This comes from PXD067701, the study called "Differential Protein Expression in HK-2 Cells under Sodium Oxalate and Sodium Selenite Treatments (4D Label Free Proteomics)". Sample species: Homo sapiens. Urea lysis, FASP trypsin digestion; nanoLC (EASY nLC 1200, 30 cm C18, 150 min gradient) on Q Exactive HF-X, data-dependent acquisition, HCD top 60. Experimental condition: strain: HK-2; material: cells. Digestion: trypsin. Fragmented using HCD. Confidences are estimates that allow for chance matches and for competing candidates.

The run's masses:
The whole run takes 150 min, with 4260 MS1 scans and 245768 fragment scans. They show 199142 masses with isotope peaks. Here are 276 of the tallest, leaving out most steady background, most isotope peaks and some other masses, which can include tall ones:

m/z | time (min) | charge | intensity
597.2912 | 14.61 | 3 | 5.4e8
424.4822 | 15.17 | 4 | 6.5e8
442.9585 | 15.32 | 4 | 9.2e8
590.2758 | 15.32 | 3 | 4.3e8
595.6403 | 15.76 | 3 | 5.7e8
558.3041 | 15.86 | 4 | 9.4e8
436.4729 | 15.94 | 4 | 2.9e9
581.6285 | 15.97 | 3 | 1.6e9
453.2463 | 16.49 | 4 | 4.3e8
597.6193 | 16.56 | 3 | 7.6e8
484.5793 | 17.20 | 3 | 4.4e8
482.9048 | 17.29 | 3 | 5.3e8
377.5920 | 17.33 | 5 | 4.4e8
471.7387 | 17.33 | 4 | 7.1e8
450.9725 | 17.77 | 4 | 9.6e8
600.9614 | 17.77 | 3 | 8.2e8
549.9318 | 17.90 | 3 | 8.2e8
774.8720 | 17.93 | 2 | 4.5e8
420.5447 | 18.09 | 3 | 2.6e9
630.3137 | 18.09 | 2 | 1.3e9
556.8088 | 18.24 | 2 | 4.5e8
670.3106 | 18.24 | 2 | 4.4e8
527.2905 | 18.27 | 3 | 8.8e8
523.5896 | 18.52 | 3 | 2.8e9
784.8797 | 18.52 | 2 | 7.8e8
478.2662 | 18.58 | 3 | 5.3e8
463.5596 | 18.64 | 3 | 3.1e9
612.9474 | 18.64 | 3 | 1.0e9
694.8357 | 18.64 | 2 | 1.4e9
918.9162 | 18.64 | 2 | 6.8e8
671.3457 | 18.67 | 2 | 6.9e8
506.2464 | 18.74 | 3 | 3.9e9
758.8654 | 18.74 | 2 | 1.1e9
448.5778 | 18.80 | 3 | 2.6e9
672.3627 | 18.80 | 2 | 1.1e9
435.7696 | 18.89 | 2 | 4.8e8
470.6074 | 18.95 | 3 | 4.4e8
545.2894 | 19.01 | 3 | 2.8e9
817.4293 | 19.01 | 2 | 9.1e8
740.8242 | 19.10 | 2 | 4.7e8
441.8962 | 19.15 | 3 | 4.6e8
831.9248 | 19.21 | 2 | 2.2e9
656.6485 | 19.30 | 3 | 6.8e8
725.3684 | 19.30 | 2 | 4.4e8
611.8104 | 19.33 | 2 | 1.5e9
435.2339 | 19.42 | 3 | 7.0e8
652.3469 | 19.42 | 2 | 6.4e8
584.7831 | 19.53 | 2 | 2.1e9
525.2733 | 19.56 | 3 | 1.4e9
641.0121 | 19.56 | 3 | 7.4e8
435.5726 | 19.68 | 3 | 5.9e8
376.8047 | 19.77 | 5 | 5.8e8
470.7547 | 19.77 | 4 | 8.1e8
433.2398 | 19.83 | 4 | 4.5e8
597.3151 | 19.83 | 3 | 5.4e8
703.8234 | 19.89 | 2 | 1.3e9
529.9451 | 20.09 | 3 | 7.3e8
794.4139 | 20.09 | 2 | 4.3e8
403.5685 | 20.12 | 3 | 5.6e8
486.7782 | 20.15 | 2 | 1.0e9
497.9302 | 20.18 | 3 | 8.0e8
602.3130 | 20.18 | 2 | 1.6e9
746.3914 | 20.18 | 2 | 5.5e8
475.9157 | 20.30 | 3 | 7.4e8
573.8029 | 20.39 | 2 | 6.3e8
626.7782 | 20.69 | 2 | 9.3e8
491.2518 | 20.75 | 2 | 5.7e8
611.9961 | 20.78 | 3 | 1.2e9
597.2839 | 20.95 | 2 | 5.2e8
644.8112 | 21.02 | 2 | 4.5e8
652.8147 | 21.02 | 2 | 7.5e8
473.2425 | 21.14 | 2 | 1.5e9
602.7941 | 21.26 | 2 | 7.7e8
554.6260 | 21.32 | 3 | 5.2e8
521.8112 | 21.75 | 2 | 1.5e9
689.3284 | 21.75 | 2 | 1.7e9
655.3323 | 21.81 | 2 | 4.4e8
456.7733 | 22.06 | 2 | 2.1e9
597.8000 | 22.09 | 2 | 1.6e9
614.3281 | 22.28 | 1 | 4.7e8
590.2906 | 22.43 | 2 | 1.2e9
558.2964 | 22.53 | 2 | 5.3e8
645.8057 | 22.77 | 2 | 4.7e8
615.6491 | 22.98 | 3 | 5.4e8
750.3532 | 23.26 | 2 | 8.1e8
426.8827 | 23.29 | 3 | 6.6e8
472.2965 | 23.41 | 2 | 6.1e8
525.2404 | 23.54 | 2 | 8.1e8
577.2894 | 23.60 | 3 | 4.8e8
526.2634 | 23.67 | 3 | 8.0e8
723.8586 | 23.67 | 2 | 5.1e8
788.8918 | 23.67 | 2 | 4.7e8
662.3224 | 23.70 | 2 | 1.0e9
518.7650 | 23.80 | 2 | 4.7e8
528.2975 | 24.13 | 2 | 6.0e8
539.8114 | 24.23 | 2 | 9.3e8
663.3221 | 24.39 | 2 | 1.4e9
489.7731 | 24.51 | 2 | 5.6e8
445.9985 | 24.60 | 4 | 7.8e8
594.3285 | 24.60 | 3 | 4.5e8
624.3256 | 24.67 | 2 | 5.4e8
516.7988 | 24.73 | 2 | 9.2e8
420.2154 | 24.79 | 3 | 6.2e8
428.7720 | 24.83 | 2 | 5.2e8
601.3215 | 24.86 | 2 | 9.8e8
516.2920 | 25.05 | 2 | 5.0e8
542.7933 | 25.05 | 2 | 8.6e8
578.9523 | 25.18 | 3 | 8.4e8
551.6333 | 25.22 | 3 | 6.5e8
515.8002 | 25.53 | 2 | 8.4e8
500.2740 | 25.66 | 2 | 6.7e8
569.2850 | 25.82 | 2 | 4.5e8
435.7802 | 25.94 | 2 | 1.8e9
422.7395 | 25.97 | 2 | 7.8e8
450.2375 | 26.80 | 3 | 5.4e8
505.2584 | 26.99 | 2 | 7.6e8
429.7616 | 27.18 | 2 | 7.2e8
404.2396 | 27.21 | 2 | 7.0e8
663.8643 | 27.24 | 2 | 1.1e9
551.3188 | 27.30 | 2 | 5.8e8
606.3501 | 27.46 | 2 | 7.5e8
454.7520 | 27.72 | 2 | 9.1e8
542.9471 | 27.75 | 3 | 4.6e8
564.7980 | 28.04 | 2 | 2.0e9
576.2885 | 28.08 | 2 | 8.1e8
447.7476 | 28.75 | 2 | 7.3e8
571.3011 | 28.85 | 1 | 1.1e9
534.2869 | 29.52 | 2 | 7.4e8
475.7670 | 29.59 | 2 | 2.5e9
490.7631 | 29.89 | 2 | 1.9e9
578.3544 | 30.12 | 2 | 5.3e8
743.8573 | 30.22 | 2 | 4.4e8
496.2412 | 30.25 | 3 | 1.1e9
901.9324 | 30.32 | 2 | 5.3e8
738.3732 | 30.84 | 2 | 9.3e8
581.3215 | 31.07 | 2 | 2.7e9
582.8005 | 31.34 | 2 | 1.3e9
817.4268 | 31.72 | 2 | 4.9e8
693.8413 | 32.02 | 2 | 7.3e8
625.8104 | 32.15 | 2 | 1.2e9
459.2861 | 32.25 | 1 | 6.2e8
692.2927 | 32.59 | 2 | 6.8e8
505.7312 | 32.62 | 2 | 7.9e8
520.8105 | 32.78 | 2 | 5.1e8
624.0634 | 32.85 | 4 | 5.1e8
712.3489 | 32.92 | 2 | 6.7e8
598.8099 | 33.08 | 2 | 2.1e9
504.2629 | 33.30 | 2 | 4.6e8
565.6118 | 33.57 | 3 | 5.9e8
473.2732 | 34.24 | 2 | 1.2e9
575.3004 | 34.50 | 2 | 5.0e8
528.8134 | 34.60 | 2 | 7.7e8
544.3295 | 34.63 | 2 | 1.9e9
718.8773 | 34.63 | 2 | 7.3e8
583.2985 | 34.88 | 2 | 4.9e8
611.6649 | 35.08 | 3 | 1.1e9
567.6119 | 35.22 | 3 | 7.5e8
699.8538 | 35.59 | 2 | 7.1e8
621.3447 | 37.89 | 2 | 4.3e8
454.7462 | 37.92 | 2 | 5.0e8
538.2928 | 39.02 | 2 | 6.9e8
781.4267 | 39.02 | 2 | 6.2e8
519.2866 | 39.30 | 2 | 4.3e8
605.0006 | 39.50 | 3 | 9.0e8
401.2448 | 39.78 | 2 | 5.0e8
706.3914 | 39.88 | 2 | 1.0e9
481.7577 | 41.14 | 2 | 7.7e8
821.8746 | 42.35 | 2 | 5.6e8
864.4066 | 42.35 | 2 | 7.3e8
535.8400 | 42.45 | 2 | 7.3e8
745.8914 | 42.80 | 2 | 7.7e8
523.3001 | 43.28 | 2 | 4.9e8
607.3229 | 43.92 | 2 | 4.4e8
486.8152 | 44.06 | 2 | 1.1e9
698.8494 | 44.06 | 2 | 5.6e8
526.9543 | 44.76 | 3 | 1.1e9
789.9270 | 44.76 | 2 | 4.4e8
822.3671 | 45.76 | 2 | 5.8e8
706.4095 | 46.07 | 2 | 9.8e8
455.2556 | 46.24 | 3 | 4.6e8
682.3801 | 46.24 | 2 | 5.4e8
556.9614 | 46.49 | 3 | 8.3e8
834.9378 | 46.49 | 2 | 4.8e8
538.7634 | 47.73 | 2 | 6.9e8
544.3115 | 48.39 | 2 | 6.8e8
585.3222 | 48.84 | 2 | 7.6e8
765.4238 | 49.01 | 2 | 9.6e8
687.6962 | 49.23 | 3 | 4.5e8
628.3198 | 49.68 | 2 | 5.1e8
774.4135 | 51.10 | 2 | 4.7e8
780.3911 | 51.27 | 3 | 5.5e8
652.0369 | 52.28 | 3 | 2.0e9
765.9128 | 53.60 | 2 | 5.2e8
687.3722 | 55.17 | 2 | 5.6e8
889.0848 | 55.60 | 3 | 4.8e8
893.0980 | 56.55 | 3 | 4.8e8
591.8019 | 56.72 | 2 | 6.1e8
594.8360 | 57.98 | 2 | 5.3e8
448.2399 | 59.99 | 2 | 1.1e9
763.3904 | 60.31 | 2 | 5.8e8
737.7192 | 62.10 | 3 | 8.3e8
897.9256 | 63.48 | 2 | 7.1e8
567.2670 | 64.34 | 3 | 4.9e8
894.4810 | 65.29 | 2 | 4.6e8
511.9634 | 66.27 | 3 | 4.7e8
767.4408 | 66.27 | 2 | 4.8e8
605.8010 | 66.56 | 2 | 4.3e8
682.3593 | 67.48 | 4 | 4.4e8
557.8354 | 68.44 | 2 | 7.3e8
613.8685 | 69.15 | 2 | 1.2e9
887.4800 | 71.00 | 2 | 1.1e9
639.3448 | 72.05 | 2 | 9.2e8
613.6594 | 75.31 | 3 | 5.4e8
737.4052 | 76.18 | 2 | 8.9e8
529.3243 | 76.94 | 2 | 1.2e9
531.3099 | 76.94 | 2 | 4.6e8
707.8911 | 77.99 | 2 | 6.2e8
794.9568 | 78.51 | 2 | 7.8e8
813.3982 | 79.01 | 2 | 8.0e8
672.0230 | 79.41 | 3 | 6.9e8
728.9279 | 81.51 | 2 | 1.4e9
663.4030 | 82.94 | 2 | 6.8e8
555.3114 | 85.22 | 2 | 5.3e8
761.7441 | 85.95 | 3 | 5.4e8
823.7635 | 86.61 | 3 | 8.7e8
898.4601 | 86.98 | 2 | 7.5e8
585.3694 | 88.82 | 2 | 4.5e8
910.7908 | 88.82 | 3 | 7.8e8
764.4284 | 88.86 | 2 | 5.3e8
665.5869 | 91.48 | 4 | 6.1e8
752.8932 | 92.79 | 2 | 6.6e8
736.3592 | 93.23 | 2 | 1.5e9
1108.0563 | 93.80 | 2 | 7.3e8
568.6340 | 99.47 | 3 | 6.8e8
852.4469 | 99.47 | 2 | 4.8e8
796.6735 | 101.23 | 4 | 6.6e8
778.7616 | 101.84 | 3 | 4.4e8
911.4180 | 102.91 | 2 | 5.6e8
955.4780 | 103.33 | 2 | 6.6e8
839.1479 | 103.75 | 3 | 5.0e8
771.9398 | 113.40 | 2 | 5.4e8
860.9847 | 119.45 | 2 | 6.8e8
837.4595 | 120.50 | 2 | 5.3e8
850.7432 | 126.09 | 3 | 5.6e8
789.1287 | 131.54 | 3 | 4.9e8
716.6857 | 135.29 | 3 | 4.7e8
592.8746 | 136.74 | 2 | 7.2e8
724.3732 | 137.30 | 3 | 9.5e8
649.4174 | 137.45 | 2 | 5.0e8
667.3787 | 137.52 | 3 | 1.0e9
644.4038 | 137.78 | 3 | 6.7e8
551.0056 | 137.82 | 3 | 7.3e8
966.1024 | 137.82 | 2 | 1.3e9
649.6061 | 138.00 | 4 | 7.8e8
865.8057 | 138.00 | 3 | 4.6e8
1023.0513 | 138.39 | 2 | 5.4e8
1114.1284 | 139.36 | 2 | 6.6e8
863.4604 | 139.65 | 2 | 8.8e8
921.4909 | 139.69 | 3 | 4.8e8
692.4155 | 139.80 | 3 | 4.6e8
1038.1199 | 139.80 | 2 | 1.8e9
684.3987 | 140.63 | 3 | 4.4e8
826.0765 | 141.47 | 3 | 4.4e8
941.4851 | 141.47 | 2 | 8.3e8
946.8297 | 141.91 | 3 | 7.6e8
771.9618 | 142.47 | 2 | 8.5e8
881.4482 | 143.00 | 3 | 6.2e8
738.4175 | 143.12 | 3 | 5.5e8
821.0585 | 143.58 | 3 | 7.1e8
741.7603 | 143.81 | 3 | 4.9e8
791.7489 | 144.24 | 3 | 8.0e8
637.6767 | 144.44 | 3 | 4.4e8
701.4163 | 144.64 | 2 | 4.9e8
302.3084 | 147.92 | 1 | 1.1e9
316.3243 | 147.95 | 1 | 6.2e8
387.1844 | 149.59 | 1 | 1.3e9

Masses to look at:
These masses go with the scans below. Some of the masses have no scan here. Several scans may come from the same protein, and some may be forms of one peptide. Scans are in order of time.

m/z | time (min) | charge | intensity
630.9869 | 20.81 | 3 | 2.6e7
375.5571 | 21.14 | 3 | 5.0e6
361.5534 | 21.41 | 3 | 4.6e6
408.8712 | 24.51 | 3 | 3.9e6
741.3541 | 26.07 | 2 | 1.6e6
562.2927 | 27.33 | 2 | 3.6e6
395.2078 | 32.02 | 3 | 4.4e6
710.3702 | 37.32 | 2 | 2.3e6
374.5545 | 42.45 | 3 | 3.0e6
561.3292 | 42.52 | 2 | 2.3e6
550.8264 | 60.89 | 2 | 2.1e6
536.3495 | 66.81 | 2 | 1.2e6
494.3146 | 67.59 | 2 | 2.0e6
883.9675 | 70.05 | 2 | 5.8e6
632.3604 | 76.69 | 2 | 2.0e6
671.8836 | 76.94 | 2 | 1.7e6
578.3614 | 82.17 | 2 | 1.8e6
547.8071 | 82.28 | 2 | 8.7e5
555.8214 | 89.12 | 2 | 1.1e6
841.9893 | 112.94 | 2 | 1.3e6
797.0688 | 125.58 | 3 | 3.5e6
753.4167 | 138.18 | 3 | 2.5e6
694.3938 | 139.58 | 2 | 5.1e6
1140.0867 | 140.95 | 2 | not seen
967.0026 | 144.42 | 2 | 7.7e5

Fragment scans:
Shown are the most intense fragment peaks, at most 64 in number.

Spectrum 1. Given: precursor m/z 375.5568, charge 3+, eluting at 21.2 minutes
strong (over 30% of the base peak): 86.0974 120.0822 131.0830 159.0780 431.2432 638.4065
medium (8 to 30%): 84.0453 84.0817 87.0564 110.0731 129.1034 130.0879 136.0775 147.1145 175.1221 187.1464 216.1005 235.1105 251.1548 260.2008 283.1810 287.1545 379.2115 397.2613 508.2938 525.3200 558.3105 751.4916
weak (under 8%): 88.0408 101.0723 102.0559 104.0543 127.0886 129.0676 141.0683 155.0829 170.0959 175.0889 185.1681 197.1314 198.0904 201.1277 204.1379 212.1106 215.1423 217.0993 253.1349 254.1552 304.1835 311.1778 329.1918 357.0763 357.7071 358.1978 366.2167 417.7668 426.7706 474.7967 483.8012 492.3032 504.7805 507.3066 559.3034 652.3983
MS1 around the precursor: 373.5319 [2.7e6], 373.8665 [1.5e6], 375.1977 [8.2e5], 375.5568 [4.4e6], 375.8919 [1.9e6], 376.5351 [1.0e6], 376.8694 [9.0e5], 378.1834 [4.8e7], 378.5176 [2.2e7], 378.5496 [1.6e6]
Candidates, best first:
1) SAGGTLIQHLK (99%)
Protein: Acetoacetyl-CoA synthetase (AACS, Q86V21)
Assigned peaks:
147.1145	y1 +K
260.2008	y2 +L
397.2613	y3 +H
525.3200	y4 +Q
638.4065	y5 +I
751.4916	y6 +L
426.7706	y7++ +T
483.8012	y9++ +GG
159.0780	b2 +SA
216.1005	b3 +G
129.1034	y1-H2O
130.0879	y1-NH3
507.3066	y4-H2O
508.2938	y4-NH3
417.7668	y7-H2O++
141.0683	b2-H2O
198.0904	b3-H2O
131.0830	a2
129.0676	int(AG)
187.1464	int(TL-CO)
197.1314	int(TL-H2O)
215.1423	int(TL)
251.1548	int(HL)
379.2115	int(IQH)
84.0453	Imm-Q-NH3
84.0817	Imm-K-NH3
86.0974	Imm-L/I
101.0723	Imm-Q
110.0731	Imm-H

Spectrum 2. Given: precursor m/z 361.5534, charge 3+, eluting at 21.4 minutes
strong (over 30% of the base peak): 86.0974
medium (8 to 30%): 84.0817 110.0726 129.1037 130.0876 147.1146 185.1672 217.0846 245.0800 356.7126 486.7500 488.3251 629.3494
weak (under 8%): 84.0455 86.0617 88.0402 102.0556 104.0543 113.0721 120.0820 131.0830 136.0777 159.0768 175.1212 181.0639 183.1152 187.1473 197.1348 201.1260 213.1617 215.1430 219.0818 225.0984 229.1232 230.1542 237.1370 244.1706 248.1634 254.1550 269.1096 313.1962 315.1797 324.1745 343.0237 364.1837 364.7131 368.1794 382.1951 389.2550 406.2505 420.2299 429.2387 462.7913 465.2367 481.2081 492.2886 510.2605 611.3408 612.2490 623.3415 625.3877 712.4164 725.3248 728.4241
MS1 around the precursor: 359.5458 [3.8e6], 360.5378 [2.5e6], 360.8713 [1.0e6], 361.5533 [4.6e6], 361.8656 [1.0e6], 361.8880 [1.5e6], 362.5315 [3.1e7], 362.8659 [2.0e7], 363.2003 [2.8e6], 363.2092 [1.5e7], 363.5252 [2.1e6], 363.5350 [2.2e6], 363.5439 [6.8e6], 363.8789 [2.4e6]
Candidates, best first:
1) GTLVSHVTLR (99%)
Protein: Stalled ribosome sensor GCN1 (GCN1, Q92616)
Assigned peaks:
175.1212	y1 +R
389.2550	y3 +TL
488.3251	y4 +V
625.3877	y5 +H
313.1962	y5++
712.4164	y6 +S
356.7126	y6++
406.2505	y7++ +V
462.7913	y8++ +L
159.0768	b2 +GT
254.1550	b3-H2O
131.0830	a2
244.1706	a3
183.1152	int(VT-H2O)
185.1672	int(LV-CO)
187.1473	int(TL-CO)
201.1260	int(VT)
213.1617	int(LV)
215.1430	int(TL)
237.1370	int(HV)
86.0974	Imm-L/I
110.0726	Imm-H

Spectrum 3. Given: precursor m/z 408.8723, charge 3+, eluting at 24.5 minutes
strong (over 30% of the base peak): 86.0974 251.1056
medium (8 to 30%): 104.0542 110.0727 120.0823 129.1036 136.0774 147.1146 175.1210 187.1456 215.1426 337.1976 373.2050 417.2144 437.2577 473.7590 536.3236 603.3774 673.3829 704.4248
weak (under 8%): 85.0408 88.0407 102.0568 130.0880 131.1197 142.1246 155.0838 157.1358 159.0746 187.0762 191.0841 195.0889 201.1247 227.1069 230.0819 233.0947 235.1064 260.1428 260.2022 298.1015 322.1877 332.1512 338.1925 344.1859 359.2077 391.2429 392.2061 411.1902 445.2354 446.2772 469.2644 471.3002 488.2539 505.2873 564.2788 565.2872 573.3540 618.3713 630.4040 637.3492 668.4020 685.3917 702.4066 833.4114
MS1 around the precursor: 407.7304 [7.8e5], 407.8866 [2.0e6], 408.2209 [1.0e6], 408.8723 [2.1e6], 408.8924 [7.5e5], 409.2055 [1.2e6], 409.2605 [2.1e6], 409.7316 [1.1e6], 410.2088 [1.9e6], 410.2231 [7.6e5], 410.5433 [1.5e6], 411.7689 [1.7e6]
Candidates, best first:
1) DYLC[Carbamidomethyl]HVYVR (99%)
Protein: Synaptobrevin homolog YKT6 (YKT6, O15498)
Assigned peaks:
175.1210	y1 +R
437.2577	y3 +YV
536.3236	y4 +V
673.3829	y5 +H
337.1976	y5++
833.4114	y6 +C[Carbamidomethyl]
417.2144	y6++
473.7590	y7++ +L
88.0407	a1
251.1056	a2
298.1015	int(C[Carbamidomethyl]H)
86.0974	Imm-L/I
110.0727	Imm-H
136.0774	Imm-Y

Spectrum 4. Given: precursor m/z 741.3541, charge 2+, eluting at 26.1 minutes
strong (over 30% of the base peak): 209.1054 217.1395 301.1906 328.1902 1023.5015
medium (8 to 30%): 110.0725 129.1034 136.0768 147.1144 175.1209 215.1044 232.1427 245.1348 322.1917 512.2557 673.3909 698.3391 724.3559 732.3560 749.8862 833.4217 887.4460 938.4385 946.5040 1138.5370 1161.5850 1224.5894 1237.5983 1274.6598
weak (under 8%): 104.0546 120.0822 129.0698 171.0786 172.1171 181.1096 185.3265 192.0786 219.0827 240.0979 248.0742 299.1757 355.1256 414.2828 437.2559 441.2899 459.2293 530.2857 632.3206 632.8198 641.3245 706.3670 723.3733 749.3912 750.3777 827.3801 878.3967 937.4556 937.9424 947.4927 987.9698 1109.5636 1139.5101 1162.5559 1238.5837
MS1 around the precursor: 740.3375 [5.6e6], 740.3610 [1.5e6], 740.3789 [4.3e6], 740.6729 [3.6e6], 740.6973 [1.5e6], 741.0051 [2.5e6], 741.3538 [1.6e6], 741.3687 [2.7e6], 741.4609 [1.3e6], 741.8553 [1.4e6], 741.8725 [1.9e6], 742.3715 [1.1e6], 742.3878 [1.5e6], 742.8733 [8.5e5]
Compared with scan 3, the neutral mass is about 257.10 Da heavier. The peaks in common include that scan's y1, y3, y5 and y6.
Candidates, best first:
1) EQDYLC[Carbamidomethyl]HVYVR (90%)
Protein: Synaptobrevin homolog YKT6 (YKT6, O15498)
Assigned peaks:
175.1209	y1 +R
437.2559	y3 +YV
673.3909	y5 +HV
833.4217	y6 +C[Carbamidomethyl]
946.5040	y7 +L
1109.5636	y8 +Y
1224.5894	y9 +D
240.0979	b2-H2O
355.1256	b3-H2O
732.3560	precursor-H2O++
110.0725	Imm-H
136.0768	Imm-Y
Likely co-fragmented peptide: MIVDPVEPHGEMK (2+, m/z 741.37): y1 147.1144, b2 245.1348, b4 459.2293, y6 698.3391, y7 827.3801, y9 1023.5015, y10 1138.5370, y11 1237.5983

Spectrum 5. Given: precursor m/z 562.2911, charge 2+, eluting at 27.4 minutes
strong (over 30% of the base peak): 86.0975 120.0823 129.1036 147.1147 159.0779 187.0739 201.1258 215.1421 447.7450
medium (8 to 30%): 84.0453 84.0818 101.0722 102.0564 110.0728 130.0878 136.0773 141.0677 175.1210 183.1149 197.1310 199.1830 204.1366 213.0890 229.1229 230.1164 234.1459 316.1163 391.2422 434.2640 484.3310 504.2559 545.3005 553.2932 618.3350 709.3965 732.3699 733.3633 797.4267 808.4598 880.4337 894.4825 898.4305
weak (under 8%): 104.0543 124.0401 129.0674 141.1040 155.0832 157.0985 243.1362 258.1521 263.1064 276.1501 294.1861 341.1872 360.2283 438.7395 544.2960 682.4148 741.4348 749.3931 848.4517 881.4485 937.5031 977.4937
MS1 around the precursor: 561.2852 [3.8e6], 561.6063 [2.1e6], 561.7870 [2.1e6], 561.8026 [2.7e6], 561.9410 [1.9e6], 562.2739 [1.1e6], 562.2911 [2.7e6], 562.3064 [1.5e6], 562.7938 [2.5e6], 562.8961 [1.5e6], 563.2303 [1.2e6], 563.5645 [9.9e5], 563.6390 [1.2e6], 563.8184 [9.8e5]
Candidates, best first:
1) GEEVFQSLSK (99%)
Protein: Stalled ribosome sensor GCN1 (GCN1, Q92616)
Assigned peaks:
147.1147	y1 +K
234.1459	y2 +S
434.2640	y4 +SL
709.3965	y6 +FQ
808.4598	y7 +V
937.5031	y8 +E
187.0739	b2 +GE
316.1163	b3 +E
129.1036	y1-H2O
130.0878	y1-NH3
545.3005	y5-NH3
159.0779	a2
553.2932	precursor-H2O++
84.0453	Imm-E-H2O
84.0818	Imm-K-NH3
86.0975	Imm-L/I
101.0722	Imm-Q
102.0564	Imm-E
120.0823	Imm-F

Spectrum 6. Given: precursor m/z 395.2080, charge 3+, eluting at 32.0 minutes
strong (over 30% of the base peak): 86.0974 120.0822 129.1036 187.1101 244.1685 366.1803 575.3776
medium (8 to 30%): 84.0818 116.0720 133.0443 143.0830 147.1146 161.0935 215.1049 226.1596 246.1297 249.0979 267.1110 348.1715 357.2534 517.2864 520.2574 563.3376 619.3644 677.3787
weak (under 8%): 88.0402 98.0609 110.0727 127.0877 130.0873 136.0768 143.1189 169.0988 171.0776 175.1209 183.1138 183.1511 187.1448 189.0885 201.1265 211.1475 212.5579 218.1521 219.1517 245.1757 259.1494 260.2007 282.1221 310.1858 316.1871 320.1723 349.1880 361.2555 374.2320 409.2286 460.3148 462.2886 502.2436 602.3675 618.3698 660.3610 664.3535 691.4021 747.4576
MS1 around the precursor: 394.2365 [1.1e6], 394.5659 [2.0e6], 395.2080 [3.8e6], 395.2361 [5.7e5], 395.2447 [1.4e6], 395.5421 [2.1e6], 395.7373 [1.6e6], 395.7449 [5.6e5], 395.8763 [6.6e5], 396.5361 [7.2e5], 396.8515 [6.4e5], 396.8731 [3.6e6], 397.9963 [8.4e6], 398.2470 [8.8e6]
Candidates, best first:
1) EHVPGFC[Carbamidomethyl]LPK (99%)
Protein: Stalled ribosome sensor GCN1 (GCN1, Q92616)
Assigned peaks:
147.1146	y1 +K
244.1685	y2 +P
357.2534	y3 +L
517.2864	y4 +C[Carbamidomethyl]
259.1494	y4++
664.3535	y5 +F
267.1110	b2 +EH
366.1803	b3 +V
520.2574	b5 +PG
129.1036	y1-H2O
130.0873	y1-NH3
226.1596	y2-H2O
249.0979	b2-H2O
348.1715	b3-H2O
502.2436	b5-H2O
183.1511	int(LP-CO)
211.1475	int(LP)
84.0818	Imm-K-NH3
86.0974	Imm-L/I
110.0727	Imm-H
120.0822	Imm-F
133.0443	Imm-C(cam)

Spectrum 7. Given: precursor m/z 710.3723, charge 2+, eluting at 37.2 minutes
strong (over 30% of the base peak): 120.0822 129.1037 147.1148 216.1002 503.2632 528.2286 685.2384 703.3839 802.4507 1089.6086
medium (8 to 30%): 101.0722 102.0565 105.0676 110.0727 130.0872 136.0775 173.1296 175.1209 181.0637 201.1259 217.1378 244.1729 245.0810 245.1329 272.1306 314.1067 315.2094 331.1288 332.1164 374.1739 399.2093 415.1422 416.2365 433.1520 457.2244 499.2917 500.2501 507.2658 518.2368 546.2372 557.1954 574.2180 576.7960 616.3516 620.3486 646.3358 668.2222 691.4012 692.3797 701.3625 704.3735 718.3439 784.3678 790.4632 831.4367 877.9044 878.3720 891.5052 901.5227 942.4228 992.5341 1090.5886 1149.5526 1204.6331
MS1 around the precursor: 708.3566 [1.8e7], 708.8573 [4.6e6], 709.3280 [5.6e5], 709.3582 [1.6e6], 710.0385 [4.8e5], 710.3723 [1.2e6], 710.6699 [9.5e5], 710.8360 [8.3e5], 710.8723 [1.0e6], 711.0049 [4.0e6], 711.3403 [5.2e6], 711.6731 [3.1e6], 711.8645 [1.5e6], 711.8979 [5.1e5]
Candidates, best first:
1) SQDPTTVALC[Carbamidomethyl]ISK (99%)
Protein: Nectin-2 (NECTIN2, Q92692)
Assigned peaks:
147.1148	y1 +K
507.2658	y4 +C[Carbamidomethyl]IS
620.3486	y5 +L
790.4632	y7 +VA
891.5052	y8 +T
1089.6086	y10 +PT
1204.6331	y11 +D
216.1002	b2 +SQ
331.1288	b3 +D
129.1037	y1-H2O
130.0872	y1-NH3
314.1067	b3-NH3
701.3625	precursor-H2O++
101.0722	Imm-Q

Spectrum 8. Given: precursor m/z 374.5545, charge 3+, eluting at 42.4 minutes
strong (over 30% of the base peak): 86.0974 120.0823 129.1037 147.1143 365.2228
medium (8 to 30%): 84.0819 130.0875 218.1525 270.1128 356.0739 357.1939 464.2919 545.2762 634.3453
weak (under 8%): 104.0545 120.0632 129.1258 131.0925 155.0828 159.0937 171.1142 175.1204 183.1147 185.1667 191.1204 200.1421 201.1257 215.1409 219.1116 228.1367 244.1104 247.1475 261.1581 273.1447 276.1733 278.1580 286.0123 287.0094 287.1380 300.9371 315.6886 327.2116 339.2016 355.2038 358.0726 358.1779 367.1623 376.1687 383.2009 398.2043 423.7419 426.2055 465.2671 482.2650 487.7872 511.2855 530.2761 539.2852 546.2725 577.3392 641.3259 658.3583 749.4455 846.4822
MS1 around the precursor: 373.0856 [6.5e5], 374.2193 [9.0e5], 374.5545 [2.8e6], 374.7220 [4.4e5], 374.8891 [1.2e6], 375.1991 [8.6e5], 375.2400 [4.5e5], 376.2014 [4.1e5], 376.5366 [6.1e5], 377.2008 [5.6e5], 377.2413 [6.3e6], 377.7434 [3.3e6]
Candidates, best first:
1) FKPGDLVFAK (99%)
Protein: Hepatoma-derived growth factor-related protein 2 (HDGFL2, Q7Z4V5)
Assigned peaks:
147.1143	y1 +K
218.1525	y2 +A
365.2228	y3 +F
183.1147	y3++
464.2919	y4 +V
846.4822	y8
423.7419	y8++
487.7872	y9++ +K
276.1733	b2 +FK
545.2762	b5 +PGD
273.1447	b5++
658.3583	b6 +L
129.1037	y1-H2O
130.0875	y1-NH3
200.1421	y2-H2O
201.1257	y2-NH3
155.0828	int(PG)
247.1475	int(VF)
270.1128	int(PGD)
398.2043	int(KPGD)
482.2650	int(PGDLV)
84.0819	Imm-K-NH3
86.0974	Imm-L/I
120.0823	Imm-F
131.0925	y1-NH3 isotope

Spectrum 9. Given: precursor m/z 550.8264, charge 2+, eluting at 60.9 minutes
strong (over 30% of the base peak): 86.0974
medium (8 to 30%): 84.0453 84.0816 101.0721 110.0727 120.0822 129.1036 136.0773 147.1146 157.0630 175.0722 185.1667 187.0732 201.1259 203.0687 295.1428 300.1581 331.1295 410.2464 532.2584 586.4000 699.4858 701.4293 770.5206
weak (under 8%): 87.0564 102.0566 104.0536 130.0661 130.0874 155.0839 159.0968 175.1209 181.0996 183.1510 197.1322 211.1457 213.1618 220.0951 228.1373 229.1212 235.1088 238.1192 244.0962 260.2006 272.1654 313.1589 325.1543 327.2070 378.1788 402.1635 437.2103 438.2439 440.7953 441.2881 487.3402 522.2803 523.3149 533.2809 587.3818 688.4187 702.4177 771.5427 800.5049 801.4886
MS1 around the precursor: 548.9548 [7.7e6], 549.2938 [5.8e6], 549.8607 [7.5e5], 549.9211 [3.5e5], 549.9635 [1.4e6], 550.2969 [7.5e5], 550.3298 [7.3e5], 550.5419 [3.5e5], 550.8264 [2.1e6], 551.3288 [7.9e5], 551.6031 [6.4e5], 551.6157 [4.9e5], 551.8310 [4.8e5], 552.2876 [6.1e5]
Candidates, best first:
1) SDQAIVNLLK (99%)
Protein: Stalled ribosome sensor GCN1 (GCN1, Q92616)
Assigned peaks:
147.1146	y1 +K
260.2006	y2 +L
586.4000	y5 +VNL
699.4858	y6 +I
770.5206	y7 +A
203.0687	b2 +SD
331.1295	b3 +Q
402.1635	b4 +A
129.1036	y1-H2O
130.0874	y1-NH3
175.0722	a2
327.2070	int(IVN)
84.0453	Imm-Q-NH3
84.0816	Imm-K-NH3
86.0974	Imm-L/I
87.0564	Imm-N
101.0721	Imm-Q

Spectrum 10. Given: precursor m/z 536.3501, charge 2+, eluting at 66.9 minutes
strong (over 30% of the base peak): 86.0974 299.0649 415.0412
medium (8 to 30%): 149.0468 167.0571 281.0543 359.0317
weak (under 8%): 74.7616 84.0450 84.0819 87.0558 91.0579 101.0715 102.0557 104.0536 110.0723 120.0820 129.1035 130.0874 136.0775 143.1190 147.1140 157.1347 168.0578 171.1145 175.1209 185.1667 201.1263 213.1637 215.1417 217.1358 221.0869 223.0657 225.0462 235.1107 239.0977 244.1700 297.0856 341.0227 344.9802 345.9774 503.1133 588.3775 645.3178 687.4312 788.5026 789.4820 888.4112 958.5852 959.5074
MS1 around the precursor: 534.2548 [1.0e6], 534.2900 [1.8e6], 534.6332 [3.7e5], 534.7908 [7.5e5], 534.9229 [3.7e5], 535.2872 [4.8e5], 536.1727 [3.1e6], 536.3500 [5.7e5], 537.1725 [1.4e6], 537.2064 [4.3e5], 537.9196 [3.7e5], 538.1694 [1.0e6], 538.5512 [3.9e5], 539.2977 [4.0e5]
Candidates, best first:
1) IGITVLVTGAK (99%)
Protein: Acetoacetyl-CoA synthetase (AACS, Q86V21)
Assigned peaks:
147.1140	y1 +K
588.3775	y6
687.4312	y7 +V
788.5026	y8 +T
958.5852	y10 +GI
171.1145	b2 +IG
129.1035	y1-H2O
130.0874	y1-NH3
201.1263	y2-NH3
143.1190	a2
84.0819	Imm-K-NH3
86.0974	Imm-L/I

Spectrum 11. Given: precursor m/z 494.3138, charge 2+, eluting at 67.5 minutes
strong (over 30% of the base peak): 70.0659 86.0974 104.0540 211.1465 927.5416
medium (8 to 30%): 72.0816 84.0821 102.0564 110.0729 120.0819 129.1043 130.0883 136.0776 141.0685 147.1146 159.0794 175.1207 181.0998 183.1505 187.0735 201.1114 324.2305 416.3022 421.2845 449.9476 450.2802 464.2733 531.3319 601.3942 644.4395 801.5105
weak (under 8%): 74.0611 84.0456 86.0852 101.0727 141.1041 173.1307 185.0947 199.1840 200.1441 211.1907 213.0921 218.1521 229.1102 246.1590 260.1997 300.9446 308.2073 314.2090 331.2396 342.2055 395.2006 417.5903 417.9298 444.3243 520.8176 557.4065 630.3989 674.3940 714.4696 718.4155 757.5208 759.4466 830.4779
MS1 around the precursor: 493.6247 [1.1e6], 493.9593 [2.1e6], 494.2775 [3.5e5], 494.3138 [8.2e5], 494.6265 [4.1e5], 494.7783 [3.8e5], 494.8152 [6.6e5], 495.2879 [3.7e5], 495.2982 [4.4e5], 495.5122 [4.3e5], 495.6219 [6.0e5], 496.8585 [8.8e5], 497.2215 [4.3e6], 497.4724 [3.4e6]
Candidates, best first:
1) ETLSLLLAK (98%)
Protein: Stalled ribosome sensor GCN1 (GCN1, Q92616)
Assigned peaks:
147.1146	y1 +K
218.1521	y2 +A
331.2396	y3 +L
444.3243	y4 +L
557.4065	y5 +L
644.4395	y6 +S
757.5208	y7 +L
129.1043	y1-H2O
130.0883	y1-NH3
314.2090	y3-NH3
421.2845	y8-NH3++
213.0921	b2-H2O
102.0564	a1
74.0611	Imm-T
84.0456	Imm-E-H2O
84.0821	Imm-K-NH3
86.0974	Imm-L/I

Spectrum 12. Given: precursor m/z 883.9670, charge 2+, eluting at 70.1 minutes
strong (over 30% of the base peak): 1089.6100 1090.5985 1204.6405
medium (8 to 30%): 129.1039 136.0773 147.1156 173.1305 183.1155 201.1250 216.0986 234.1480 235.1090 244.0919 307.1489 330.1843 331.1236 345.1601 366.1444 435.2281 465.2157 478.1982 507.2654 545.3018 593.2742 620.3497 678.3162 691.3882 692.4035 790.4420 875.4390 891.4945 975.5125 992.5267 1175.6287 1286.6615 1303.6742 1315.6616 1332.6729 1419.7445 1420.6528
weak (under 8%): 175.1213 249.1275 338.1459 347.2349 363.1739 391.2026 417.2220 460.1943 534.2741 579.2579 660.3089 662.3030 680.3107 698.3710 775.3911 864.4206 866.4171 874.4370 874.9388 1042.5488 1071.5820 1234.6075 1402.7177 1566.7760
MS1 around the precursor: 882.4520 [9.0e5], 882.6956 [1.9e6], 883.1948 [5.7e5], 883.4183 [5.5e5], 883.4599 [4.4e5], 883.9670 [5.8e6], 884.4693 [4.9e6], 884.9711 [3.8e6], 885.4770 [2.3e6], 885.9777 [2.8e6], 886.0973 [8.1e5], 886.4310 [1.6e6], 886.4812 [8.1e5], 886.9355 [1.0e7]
Against scan 7, the neutral mass is about 347.19 Da heavier. The peaks in common include scan 7's y1, y4, y5, y8, y10 and y11. Shifted by that mass: scan 7's b3 to 678.3162 (b6 here).
Candidates, best first:
1) VTFSQDPTTVALC[Carbamidomethyl]ISK (99%)
Protein: Nectin-2 (NECTIN2, Q92692)
Assigned peaks:
147.1156	y1 +K
234.1480	y2 +S
347.2349	y3 +I
507.2654	y4 +C[Carbamidomethyl]
620.3497	y5 +L
691.3882	y6 +A
790.4420	y7 +V
891.4945	y8 +T
992.5267	y9 +T
1089.6100	y10 +P
545.3018	y10++
1204.6405	y11 +D
1332.6729	y12 +Q
1419.7445	y13 +S
1566.7760	y14 +F
201.1250	b2 +VT
435.2281	b4 +FS
678.3162	b6 +QD
1420.6528	b13
129.1039	y1-H2O
975.5125	y9-NH3
1071.5820	y10-H2O
1315.6616	y12-NH3
1402.7177	y13-NH3
775.3911	y14-NH3++
183.1155	b2-H2O
330.1843	b3-H2O
417.2220	b4-H2O
660.3089	b6-H2O
173.1305	a2
874.9388	precursor-H2O++
875.4390	precursor-NH3++
216.0986	int(SQ)
235.1090	int(FS)
249.1275	int(TF)
345.1601	int(ALC[Carbamidomethyl])
478.1982	int(FSQD)

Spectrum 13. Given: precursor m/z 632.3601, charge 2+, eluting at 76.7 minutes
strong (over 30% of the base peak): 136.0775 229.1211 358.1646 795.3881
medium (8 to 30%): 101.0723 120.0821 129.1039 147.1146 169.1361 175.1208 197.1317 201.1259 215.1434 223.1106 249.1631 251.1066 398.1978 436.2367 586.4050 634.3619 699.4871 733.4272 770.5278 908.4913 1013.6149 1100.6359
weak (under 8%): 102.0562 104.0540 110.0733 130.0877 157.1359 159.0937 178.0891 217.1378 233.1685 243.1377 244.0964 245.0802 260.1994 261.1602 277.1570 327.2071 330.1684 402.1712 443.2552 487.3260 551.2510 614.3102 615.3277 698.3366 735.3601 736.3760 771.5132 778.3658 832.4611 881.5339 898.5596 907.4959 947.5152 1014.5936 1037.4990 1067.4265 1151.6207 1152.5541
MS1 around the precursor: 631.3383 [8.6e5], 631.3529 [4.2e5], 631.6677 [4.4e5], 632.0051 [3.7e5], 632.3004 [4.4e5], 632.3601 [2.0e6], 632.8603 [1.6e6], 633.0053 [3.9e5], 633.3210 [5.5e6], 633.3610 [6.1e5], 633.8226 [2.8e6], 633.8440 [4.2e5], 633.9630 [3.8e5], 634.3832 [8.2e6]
Against scan 9, this peptide measures about 163.07 Da heavier. The peaks in common include scan 9's y1, y2, y5, y6 and y7.
Candidates, best first:
1) YSDQAIVNLLK (99%)
Protein: Stalled ribosome sensor GCN1 (GCN1, Q92616)
Assigned peaks:
147.1146	y1 +K
260.1994	y2 +L
487.3260	y4 +NL
586.4050	y5 +V
699.4871	y6 +I
770.5278	y7 +A
1013.6149	y9 +DQ
1100.6359	y10 +S
251.1066	b2 +YS
129.1039	y1-H2O
130.0877	y1-NH3
223.1106	a2
327.2071	int(IVN)
101.0723	Imm-Q
136.0775	Imm-Y

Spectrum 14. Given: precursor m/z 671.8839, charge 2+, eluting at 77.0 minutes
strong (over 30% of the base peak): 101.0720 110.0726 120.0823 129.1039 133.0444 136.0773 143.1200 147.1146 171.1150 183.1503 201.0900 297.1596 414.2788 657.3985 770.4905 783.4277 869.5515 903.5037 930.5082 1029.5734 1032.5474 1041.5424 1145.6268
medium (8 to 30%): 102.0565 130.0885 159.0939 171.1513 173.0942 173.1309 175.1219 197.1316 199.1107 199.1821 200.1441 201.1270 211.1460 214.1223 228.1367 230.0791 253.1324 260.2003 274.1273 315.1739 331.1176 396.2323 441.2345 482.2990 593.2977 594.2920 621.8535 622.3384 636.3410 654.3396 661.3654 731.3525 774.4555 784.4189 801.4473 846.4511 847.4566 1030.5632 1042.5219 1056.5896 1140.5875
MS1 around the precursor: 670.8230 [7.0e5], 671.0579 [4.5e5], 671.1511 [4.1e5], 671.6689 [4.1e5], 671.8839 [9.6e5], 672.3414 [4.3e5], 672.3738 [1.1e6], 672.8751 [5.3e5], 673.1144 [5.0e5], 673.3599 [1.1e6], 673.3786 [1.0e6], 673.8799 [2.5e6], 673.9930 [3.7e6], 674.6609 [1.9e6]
Candidates, best first:
1) EALC[Carbamidomethyl]VISGVPGLK (99%)
Protein: Stalled ribosome sensor GCN1 (GCN1, Q92616)
Assigned peaks:
147.1146	y1 +K
260.2003	y2 +L
414.2788	y4 +PG
657.3985	y7 +SGV
770.4905	y8 +I
869.5515	y9 +V
1029.5734	y10 +C[Carbamidomethyl]
201.0900	b2 +EA
129.1039	y1-H2O
130.0885	y1-NH3
102.0565	a1
173.0942	a2
133.0444	Imm-C(cam)

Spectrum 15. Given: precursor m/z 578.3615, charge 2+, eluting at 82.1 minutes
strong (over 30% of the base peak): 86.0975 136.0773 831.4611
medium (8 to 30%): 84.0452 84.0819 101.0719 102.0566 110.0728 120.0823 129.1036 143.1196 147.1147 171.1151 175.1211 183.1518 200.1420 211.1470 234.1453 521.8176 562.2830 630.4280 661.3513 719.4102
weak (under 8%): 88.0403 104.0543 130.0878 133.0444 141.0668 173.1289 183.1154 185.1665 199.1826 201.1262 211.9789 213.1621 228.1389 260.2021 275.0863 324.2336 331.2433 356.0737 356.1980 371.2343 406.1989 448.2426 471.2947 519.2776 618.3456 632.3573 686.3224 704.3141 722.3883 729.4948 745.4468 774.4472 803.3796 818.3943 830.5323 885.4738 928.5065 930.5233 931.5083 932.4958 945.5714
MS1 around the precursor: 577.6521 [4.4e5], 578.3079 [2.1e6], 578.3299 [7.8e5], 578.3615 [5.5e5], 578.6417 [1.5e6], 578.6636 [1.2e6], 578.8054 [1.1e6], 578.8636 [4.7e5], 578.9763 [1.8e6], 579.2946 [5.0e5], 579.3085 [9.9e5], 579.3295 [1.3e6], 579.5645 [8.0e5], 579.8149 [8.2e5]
Candidates, best first:
1) IPIITVLGDSK (95%)
Protein: Cytoskeleton-associated protein 5 (CKAP5, Q14008)
Assigned peaks:
147.1147	y1 +K
234.1453	y2 +S
406.1989	y4 +GD
519.2776	y5 +L
618.3456	y6 +V
719.4102	y7 +T
945.5714	y9 +II
521.8176	y10++ +P
211.1470	b2 +IP
324.2336	b3 +I
129.1036	y1-H2O
130.0878	y1-NH3
183.1518	a2
371.2343	int(TVLG)
84.0819	Imm-K-NH3
86.0975	Imm-L/I
88.0403	Imm-D

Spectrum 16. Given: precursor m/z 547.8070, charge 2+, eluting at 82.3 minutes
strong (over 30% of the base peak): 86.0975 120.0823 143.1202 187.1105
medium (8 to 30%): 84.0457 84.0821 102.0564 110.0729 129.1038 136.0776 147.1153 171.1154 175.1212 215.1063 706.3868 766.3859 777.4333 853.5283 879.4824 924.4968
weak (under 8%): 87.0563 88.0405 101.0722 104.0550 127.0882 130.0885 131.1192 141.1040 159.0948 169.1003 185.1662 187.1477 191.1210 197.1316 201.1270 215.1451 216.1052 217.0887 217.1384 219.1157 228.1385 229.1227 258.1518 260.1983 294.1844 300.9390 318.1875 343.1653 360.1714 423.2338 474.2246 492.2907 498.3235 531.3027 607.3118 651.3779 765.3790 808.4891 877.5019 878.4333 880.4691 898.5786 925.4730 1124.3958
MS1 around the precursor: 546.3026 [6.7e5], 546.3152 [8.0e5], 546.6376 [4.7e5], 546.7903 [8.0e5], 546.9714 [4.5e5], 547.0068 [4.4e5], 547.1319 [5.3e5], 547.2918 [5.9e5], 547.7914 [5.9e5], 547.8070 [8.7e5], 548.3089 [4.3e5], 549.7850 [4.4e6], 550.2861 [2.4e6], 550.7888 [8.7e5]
Candidates, best first:
1) GIFAVDTMLK (99%)
Protein: E3 ubiquitin-protein ligase TRIP12 (TRIP12, Q14669)
Assigned peaks:
147.1153	y1 +K
260.1983	y2 +L
492.2907	y4 +TM
607.3118	y5 +D
706.3868	y6 +V
777.4333	y7 +A
924.4968	y8 +F
171.1154	b2 +GI
318.1875	b3 +F
129.1038	y1-H2O
130.0885	y1-NH3
143.1202	a2
187.1105	int(VD-CO)
191.1210	int(FA-CO)
215.1063	int(VD)
219.1157	int(FA)
84.0821	Imm-K-NH3
86.0975	Imm-L/I
88.0405	Imm-D
104.0550	Imm-M
120.0823	Imm-F

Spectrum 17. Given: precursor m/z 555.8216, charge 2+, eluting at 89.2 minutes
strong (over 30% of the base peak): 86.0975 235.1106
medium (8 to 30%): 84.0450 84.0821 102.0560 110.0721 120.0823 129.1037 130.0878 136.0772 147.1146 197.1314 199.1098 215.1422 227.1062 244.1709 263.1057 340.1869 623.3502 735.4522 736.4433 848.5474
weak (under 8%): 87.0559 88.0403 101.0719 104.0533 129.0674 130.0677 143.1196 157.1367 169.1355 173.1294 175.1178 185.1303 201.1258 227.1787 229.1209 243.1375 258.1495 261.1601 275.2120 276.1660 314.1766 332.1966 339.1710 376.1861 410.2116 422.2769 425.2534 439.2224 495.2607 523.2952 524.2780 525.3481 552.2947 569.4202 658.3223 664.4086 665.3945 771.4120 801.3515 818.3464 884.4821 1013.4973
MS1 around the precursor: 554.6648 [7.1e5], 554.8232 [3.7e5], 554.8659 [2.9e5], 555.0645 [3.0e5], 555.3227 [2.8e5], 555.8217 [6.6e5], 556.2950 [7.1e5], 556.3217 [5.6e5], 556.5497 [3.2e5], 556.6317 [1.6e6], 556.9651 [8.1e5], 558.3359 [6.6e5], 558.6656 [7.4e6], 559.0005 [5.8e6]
Candidates, best first:
1) DFLAEIFKK (99%)
Protein: Cytoskeleton-associated protein 5 (CKAP5, Q14008)
Assigned peaks:
147.1146	y1 +K
275.2120	y2 +K
422.2769	y3 +F
664.4086	y5 +EI
735.4522	y6 +A
848.5474	y7 +L
263.1057	b2 +DF
376.1861	b3 +L
129.1037	y1-H2O
130.0878	y1-NH3
88.0403	a1
235.1106	a2
314.1766	int(LAE)
84.0450	Imm-E-H2O
84.0821	Imm-K-NH3
86.0975	Imm-L/I
102.0560	Imm-E
120.0823	Imm-F

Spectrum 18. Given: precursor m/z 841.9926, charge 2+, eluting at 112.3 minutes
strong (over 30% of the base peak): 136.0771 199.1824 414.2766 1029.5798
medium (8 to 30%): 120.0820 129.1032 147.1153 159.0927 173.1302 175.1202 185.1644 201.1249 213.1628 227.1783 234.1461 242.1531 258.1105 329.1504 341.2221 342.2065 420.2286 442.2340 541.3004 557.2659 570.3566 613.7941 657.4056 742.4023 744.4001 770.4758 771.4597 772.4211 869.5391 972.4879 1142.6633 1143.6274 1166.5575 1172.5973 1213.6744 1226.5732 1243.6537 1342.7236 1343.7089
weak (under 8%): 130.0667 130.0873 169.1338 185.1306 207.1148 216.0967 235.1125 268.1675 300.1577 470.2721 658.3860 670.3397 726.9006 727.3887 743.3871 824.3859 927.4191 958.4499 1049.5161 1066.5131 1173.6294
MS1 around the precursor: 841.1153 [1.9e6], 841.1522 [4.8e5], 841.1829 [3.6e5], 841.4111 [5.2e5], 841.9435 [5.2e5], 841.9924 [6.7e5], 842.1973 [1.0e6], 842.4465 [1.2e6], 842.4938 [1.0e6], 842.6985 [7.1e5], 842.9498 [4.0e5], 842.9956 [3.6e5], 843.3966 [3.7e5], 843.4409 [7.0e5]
Compared with scan 14, this peptide measures about 340.22 Da heavier. Shared peaks include that scan's y1, y4, y7, y8, y9 and y10. Moved by the same mass: scan 14's b2 to 541.3004 (b5 here).
Candidates, best first:
1) VLQEALC[Carbamidomethyl]VISGVPGLK (99%)
Protein: Stalled ribosome sensor GCN1 (GCN1, Q92616)
Assigned peaks:
147.1153	y1 +K
414.2766	y4 +PGL
570.3566	y6 +GV
657.4056	y7 +S
770.4758	y8 +I
869.5391	y9 +V
1029.5798	y10 +C[Carbamidomethyl]
1142.6633	y11 +L
1213.6744	y12 +A
1342.7236	y13 +E
213.1628	b2 +VL
341.2221	b3 +Q
541.3004	b5 +EA
129.1032	y1-H2O
130.0873	y1-NH3
726.9006	y14-H2O++
727.3887	y14-NH3++
185.1644	a2
268.1675	int(PGL)
442.2340	int(LQEA)

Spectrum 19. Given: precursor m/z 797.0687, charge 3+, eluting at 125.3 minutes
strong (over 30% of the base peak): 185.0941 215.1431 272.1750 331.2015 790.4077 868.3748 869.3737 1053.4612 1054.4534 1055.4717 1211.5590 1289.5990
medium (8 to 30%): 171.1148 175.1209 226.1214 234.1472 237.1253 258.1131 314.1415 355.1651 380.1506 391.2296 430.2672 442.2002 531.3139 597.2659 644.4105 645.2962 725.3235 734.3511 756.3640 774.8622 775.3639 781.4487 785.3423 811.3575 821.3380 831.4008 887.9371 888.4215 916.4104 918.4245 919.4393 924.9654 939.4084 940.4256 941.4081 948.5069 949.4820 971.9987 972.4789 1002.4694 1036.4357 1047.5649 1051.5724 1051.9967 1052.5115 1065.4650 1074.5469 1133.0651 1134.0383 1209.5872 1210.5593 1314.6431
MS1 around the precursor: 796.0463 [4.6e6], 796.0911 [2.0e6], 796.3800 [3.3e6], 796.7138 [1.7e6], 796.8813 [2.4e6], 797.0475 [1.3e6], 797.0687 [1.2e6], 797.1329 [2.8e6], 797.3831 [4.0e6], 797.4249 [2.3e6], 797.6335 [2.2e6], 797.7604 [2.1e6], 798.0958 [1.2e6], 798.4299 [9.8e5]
Candidates, best first:
1) STPTDLILC[Carbamidomethyl]VPHLYSC[Carbamidomethyl]LEDR (90%)
Protein: Cytoskeleton-associated protein 5 (CKAP5, Q14008)
Assigned peaks:
175.1209	y1 +R
1055.4717	y8
1289.5990	y10 +PH
645.2962	y10++
774.8622	y12++ +C[Carbamidomethyl]V
831.4008	y13++ +L
887.9371	y14++ +I
1052.5115	y17++ +TDL
775.3639	y12++ isotope
Likely co-fragmented peptide: SPQETYDVYC[Carbamidomethyl]YVDHLDGDVFHLTVPSK (4+, m/z 796.88): b2 185.0941, y2 234.1472, y3 331.2015, y4 430.2672, y5 531.3139, b7 821.3380

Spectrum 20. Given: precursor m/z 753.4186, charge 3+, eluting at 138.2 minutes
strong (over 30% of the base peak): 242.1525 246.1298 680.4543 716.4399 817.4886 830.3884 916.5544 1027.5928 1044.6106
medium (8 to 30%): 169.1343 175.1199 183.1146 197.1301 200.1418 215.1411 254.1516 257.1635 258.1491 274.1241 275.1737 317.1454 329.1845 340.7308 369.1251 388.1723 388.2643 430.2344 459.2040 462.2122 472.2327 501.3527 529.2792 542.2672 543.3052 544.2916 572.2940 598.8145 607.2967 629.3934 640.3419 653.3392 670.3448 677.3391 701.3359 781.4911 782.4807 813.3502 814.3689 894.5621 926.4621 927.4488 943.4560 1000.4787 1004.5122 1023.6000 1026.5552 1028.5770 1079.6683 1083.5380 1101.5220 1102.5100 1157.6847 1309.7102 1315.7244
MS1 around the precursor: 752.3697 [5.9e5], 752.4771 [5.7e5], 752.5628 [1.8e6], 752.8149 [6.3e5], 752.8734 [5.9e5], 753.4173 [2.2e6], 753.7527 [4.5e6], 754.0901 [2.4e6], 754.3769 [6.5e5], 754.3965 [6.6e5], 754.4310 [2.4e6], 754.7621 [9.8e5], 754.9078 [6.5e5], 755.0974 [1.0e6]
Candidates, best first:
1) C[Carbamidomethyl]LNALEELGTLQVTSQILQK (99%)
Protein: Hepatoma-derived growth factor-related protein 2 (HDGFL2, Q7Z4V5)
Assigned peaks:
275.1737	y2 +QK
388.2643	y3 +L
501.3527	y4 +I
629.3934	y5 +Q
716.4399	y6 +S
817.4886	y7 +T
916.5544	y8 +V
1044.6106	y9 +Q
1157.6847	y10 +L
274.1241	b2 +C[Carbamidomethyl]L
388.1723	b3 +N
459.2040	b4 +A
572.2940	b5 +L
701.3359	b6 +E
830.3884	b7 +E
943.4560	b8 +L
1000.4787	b9 +G
1101.5220	b10 +T
257.1635	y2-H2O
258.1491	y2-NH3
1027.5928	y9-NH3
813.3502	b7-NH3
1083.5380	b10-H2O
246.1298	a2
544.2916	a5
197.1301	int(TL-H2O)
215.1411	int(TL)
242.1525	int(LQ)
317.1454	int(TSQ)
329.1845	int(QVT)
430.2344	int(TSQI)

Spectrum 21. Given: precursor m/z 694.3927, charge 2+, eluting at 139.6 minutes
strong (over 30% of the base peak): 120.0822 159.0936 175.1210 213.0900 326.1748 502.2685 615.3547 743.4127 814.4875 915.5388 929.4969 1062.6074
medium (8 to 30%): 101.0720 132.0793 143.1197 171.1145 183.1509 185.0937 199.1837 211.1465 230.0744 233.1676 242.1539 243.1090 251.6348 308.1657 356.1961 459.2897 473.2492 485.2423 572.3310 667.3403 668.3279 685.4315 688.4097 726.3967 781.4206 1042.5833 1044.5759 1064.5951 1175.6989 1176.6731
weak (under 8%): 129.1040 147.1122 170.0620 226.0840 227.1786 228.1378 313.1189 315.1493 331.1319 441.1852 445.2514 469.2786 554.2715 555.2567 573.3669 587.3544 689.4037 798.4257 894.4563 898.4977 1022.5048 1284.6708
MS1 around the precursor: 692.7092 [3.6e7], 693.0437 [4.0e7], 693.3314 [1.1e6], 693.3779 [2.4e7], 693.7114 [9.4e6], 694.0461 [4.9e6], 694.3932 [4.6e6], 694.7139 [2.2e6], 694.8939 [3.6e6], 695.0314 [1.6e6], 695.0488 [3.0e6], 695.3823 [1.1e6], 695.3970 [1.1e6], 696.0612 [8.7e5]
Candidates, best first:
1) DPLFTELLNGIR (99%)
Protein: Stalled ribosome sensor GCN1 (GCN1, Q92616)
Assigned peaks:
175.1210	y1 +R
814.4875	y7
915.5388	y8 +T
1062.6074	y9 +F
1175.6989	y10 +L
213.0900	b2 +DP
326.1748	b3 +L
473.2492	b4 +F
929.4969	b8
898.4977	y8-NH3
308.1657	b3-H2O
185.0937	a2
445.2514	a4
143.1197	int(GI-CO)
171.1145	int(GI)
183.1509	int(PL-CO)
199.1837	int(LL-CO)
211.1465	int(PL)
227.1786	int(LL)
228.1378	int(LN)
120.0822	Imm-F

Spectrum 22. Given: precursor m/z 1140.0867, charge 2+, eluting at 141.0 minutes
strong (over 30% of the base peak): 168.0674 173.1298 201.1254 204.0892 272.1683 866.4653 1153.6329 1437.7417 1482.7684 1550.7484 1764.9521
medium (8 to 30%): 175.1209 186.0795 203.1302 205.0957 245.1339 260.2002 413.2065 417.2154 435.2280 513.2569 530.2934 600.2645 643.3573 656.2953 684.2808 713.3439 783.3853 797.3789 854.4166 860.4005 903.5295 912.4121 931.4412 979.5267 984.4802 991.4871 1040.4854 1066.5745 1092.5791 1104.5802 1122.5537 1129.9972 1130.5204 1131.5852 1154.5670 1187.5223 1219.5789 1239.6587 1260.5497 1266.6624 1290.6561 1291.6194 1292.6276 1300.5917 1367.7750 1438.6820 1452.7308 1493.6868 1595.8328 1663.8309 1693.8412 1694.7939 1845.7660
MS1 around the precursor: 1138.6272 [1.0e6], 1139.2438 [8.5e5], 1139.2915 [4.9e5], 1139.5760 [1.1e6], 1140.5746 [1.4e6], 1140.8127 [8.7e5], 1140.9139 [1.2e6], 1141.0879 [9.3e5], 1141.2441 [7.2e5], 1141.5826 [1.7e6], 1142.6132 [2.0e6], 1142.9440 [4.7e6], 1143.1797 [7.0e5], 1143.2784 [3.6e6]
Candidates, best first:
1) AEAMSGHIDQFLIATFMQLR (90%)
Protein: Cytoskeleton-associated protein 5 (CKAP5, Q14008)
Assigned peaks:
175.1209	y1 +R
866.4653	y7
979.5267	y8 +I
1367.7750	y11 +QFL
1482.7684	y12 +D
1595.8328	y13 +I
684.2808	b7
797.3789	b8 +I
1187.5223	b11 +DQF
1300.5917	b12 +L

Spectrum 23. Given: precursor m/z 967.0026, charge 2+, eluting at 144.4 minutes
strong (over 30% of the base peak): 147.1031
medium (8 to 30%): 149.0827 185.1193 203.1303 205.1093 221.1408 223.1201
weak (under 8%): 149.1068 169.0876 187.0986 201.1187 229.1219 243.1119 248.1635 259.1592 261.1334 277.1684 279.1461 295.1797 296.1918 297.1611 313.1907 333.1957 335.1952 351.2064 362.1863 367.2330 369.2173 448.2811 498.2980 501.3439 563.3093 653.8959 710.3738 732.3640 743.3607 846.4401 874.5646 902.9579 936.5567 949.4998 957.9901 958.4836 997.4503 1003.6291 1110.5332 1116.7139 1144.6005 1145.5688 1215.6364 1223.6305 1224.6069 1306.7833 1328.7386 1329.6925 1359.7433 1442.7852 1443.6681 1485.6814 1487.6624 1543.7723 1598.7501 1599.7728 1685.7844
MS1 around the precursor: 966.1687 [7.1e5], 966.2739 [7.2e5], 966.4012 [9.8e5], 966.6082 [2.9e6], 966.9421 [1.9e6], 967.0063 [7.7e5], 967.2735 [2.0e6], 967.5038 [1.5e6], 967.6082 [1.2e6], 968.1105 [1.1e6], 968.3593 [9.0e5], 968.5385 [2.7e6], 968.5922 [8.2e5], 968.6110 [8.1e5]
Candidates, best first:
1) TGPLSMTTRNRNDVTGGR (90%)
Protein: Isoform 7 of CD44 antigen (CD44, P16070-7)
Assigned peaks:
1144.6005	y10
369.2173	b4
1215.6364	b11
1329.6925	b12 +N
1543.7723	b14 +DV
351.2064	b4-H2O
957.9901	precursor-H2O++
958.4836	precursor-NH3++

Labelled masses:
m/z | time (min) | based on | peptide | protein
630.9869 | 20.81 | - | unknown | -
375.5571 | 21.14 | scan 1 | SAGGTLIQHLK | AACS
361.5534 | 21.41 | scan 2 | GTLVSHVTLR | GCN1
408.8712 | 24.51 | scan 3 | DYLC[Carbamidomethyl]HVYVR | YKT6
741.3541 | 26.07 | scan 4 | EQDYLC[Carbamidomethyl]HVYVR | YKT6
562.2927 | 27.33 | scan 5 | GEEVFQSLSK | GCN1
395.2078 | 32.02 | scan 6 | EHVPGFC[Carbamidomethyl]LPK | GCN1
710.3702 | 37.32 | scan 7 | SQDPTTVALC[Carbamidomethyl]ISK | NECTIN2
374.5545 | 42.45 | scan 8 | FKPGDLVFAK | HDGFL2
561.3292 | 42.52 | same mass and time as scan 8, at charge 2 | FKPGDLVFAK | HDGFL2
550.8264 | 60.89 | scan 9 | SDQAIVNLLK | GCN1
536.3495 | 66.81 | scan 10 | IGITVLVTGAK | AACS
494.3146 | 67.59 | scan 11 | ETLSLLLAK | GCN1
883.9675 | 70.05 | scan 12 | VTFSQDPTTVALC[Carbamidomethyl]ISK | NECTIN2
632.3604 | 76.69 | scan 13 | YSDQAIVNLLK | GCN1
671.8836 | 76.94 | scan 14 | EALC[Carbamidomethyl]VISGVPGLK | GCN1
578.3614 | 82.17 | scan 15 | IPIITVLGDSK | CKAP5
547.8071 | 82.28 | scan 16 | GIFAVDTMLK | TRIP12
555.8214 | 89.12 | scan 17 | DFLAEIFKK | CKAP5
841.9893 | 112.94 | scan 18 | VLQEALC[Carbamidomethyl]VISGVPGLK | GCN1
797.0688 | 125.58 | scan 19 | STPTDLILC[Carbamidomethyl]VPHLYSC[Carbamidomethyl]LEDR | CKAP5
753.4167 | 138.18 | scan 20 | C[Carbamidomethyl]LNALEELGTLQVTSQILQK | HDGFL2
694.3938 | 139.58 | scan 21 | DPLFTELLNGIR | GCN1
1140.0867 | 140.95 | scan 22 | AEAMSGHIDQFLIATFMQLR | CKAP5
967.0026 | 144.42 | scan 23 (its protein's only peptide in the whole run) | TGPLSMTTRNRNDVTGGR | CD44 (rests on one peptide)

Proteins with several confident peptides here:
- Scans 1 and 10: 2 peptides of Acetoacetyl-CoA synthetase (AACS, Q86V21). These scans cover residues 303-313 and 373-383 of its 672 residues.
- Scans 2, 5, 6, 9, 11, 13, 14, 18 and 21: 9 peptides of Stalled ribosome sensor GCN1 (GCN1, Q92616). These scans cover residues 642-657, 917-926, 2249-2258, 2328-2336, 2382-2393, 2611-2621 and 2625-2634 of its 2671 residues.
- Scans 3 and 4: 2 peptides of Synaptobrevin homolog YKT6 (YKT6, O15498). These scans cover residues 61-71 of its 198 residues.
- Scans 7 and 12: 2 peptides of Nectin-2 (NECTIN2, Q92692). These scans cover residues 171-186 of its 538 residues.
- Scans 8 and 20: 2 peptides of Hepatoma-derived growth factor-related protein 2 (HDGFL2, Q7Z4V5). These scans cover residues 5-14 and 496-515 of its 671 residues.
- Scans 15, 17, 19 and 22: 4 peptides of Cytoskeleton-associated protein 5 (CKAP5, Q14008). These scans cover residues 944-954, 1011-1030, 1574-1593 and 1831-1839 of its 2032 residues.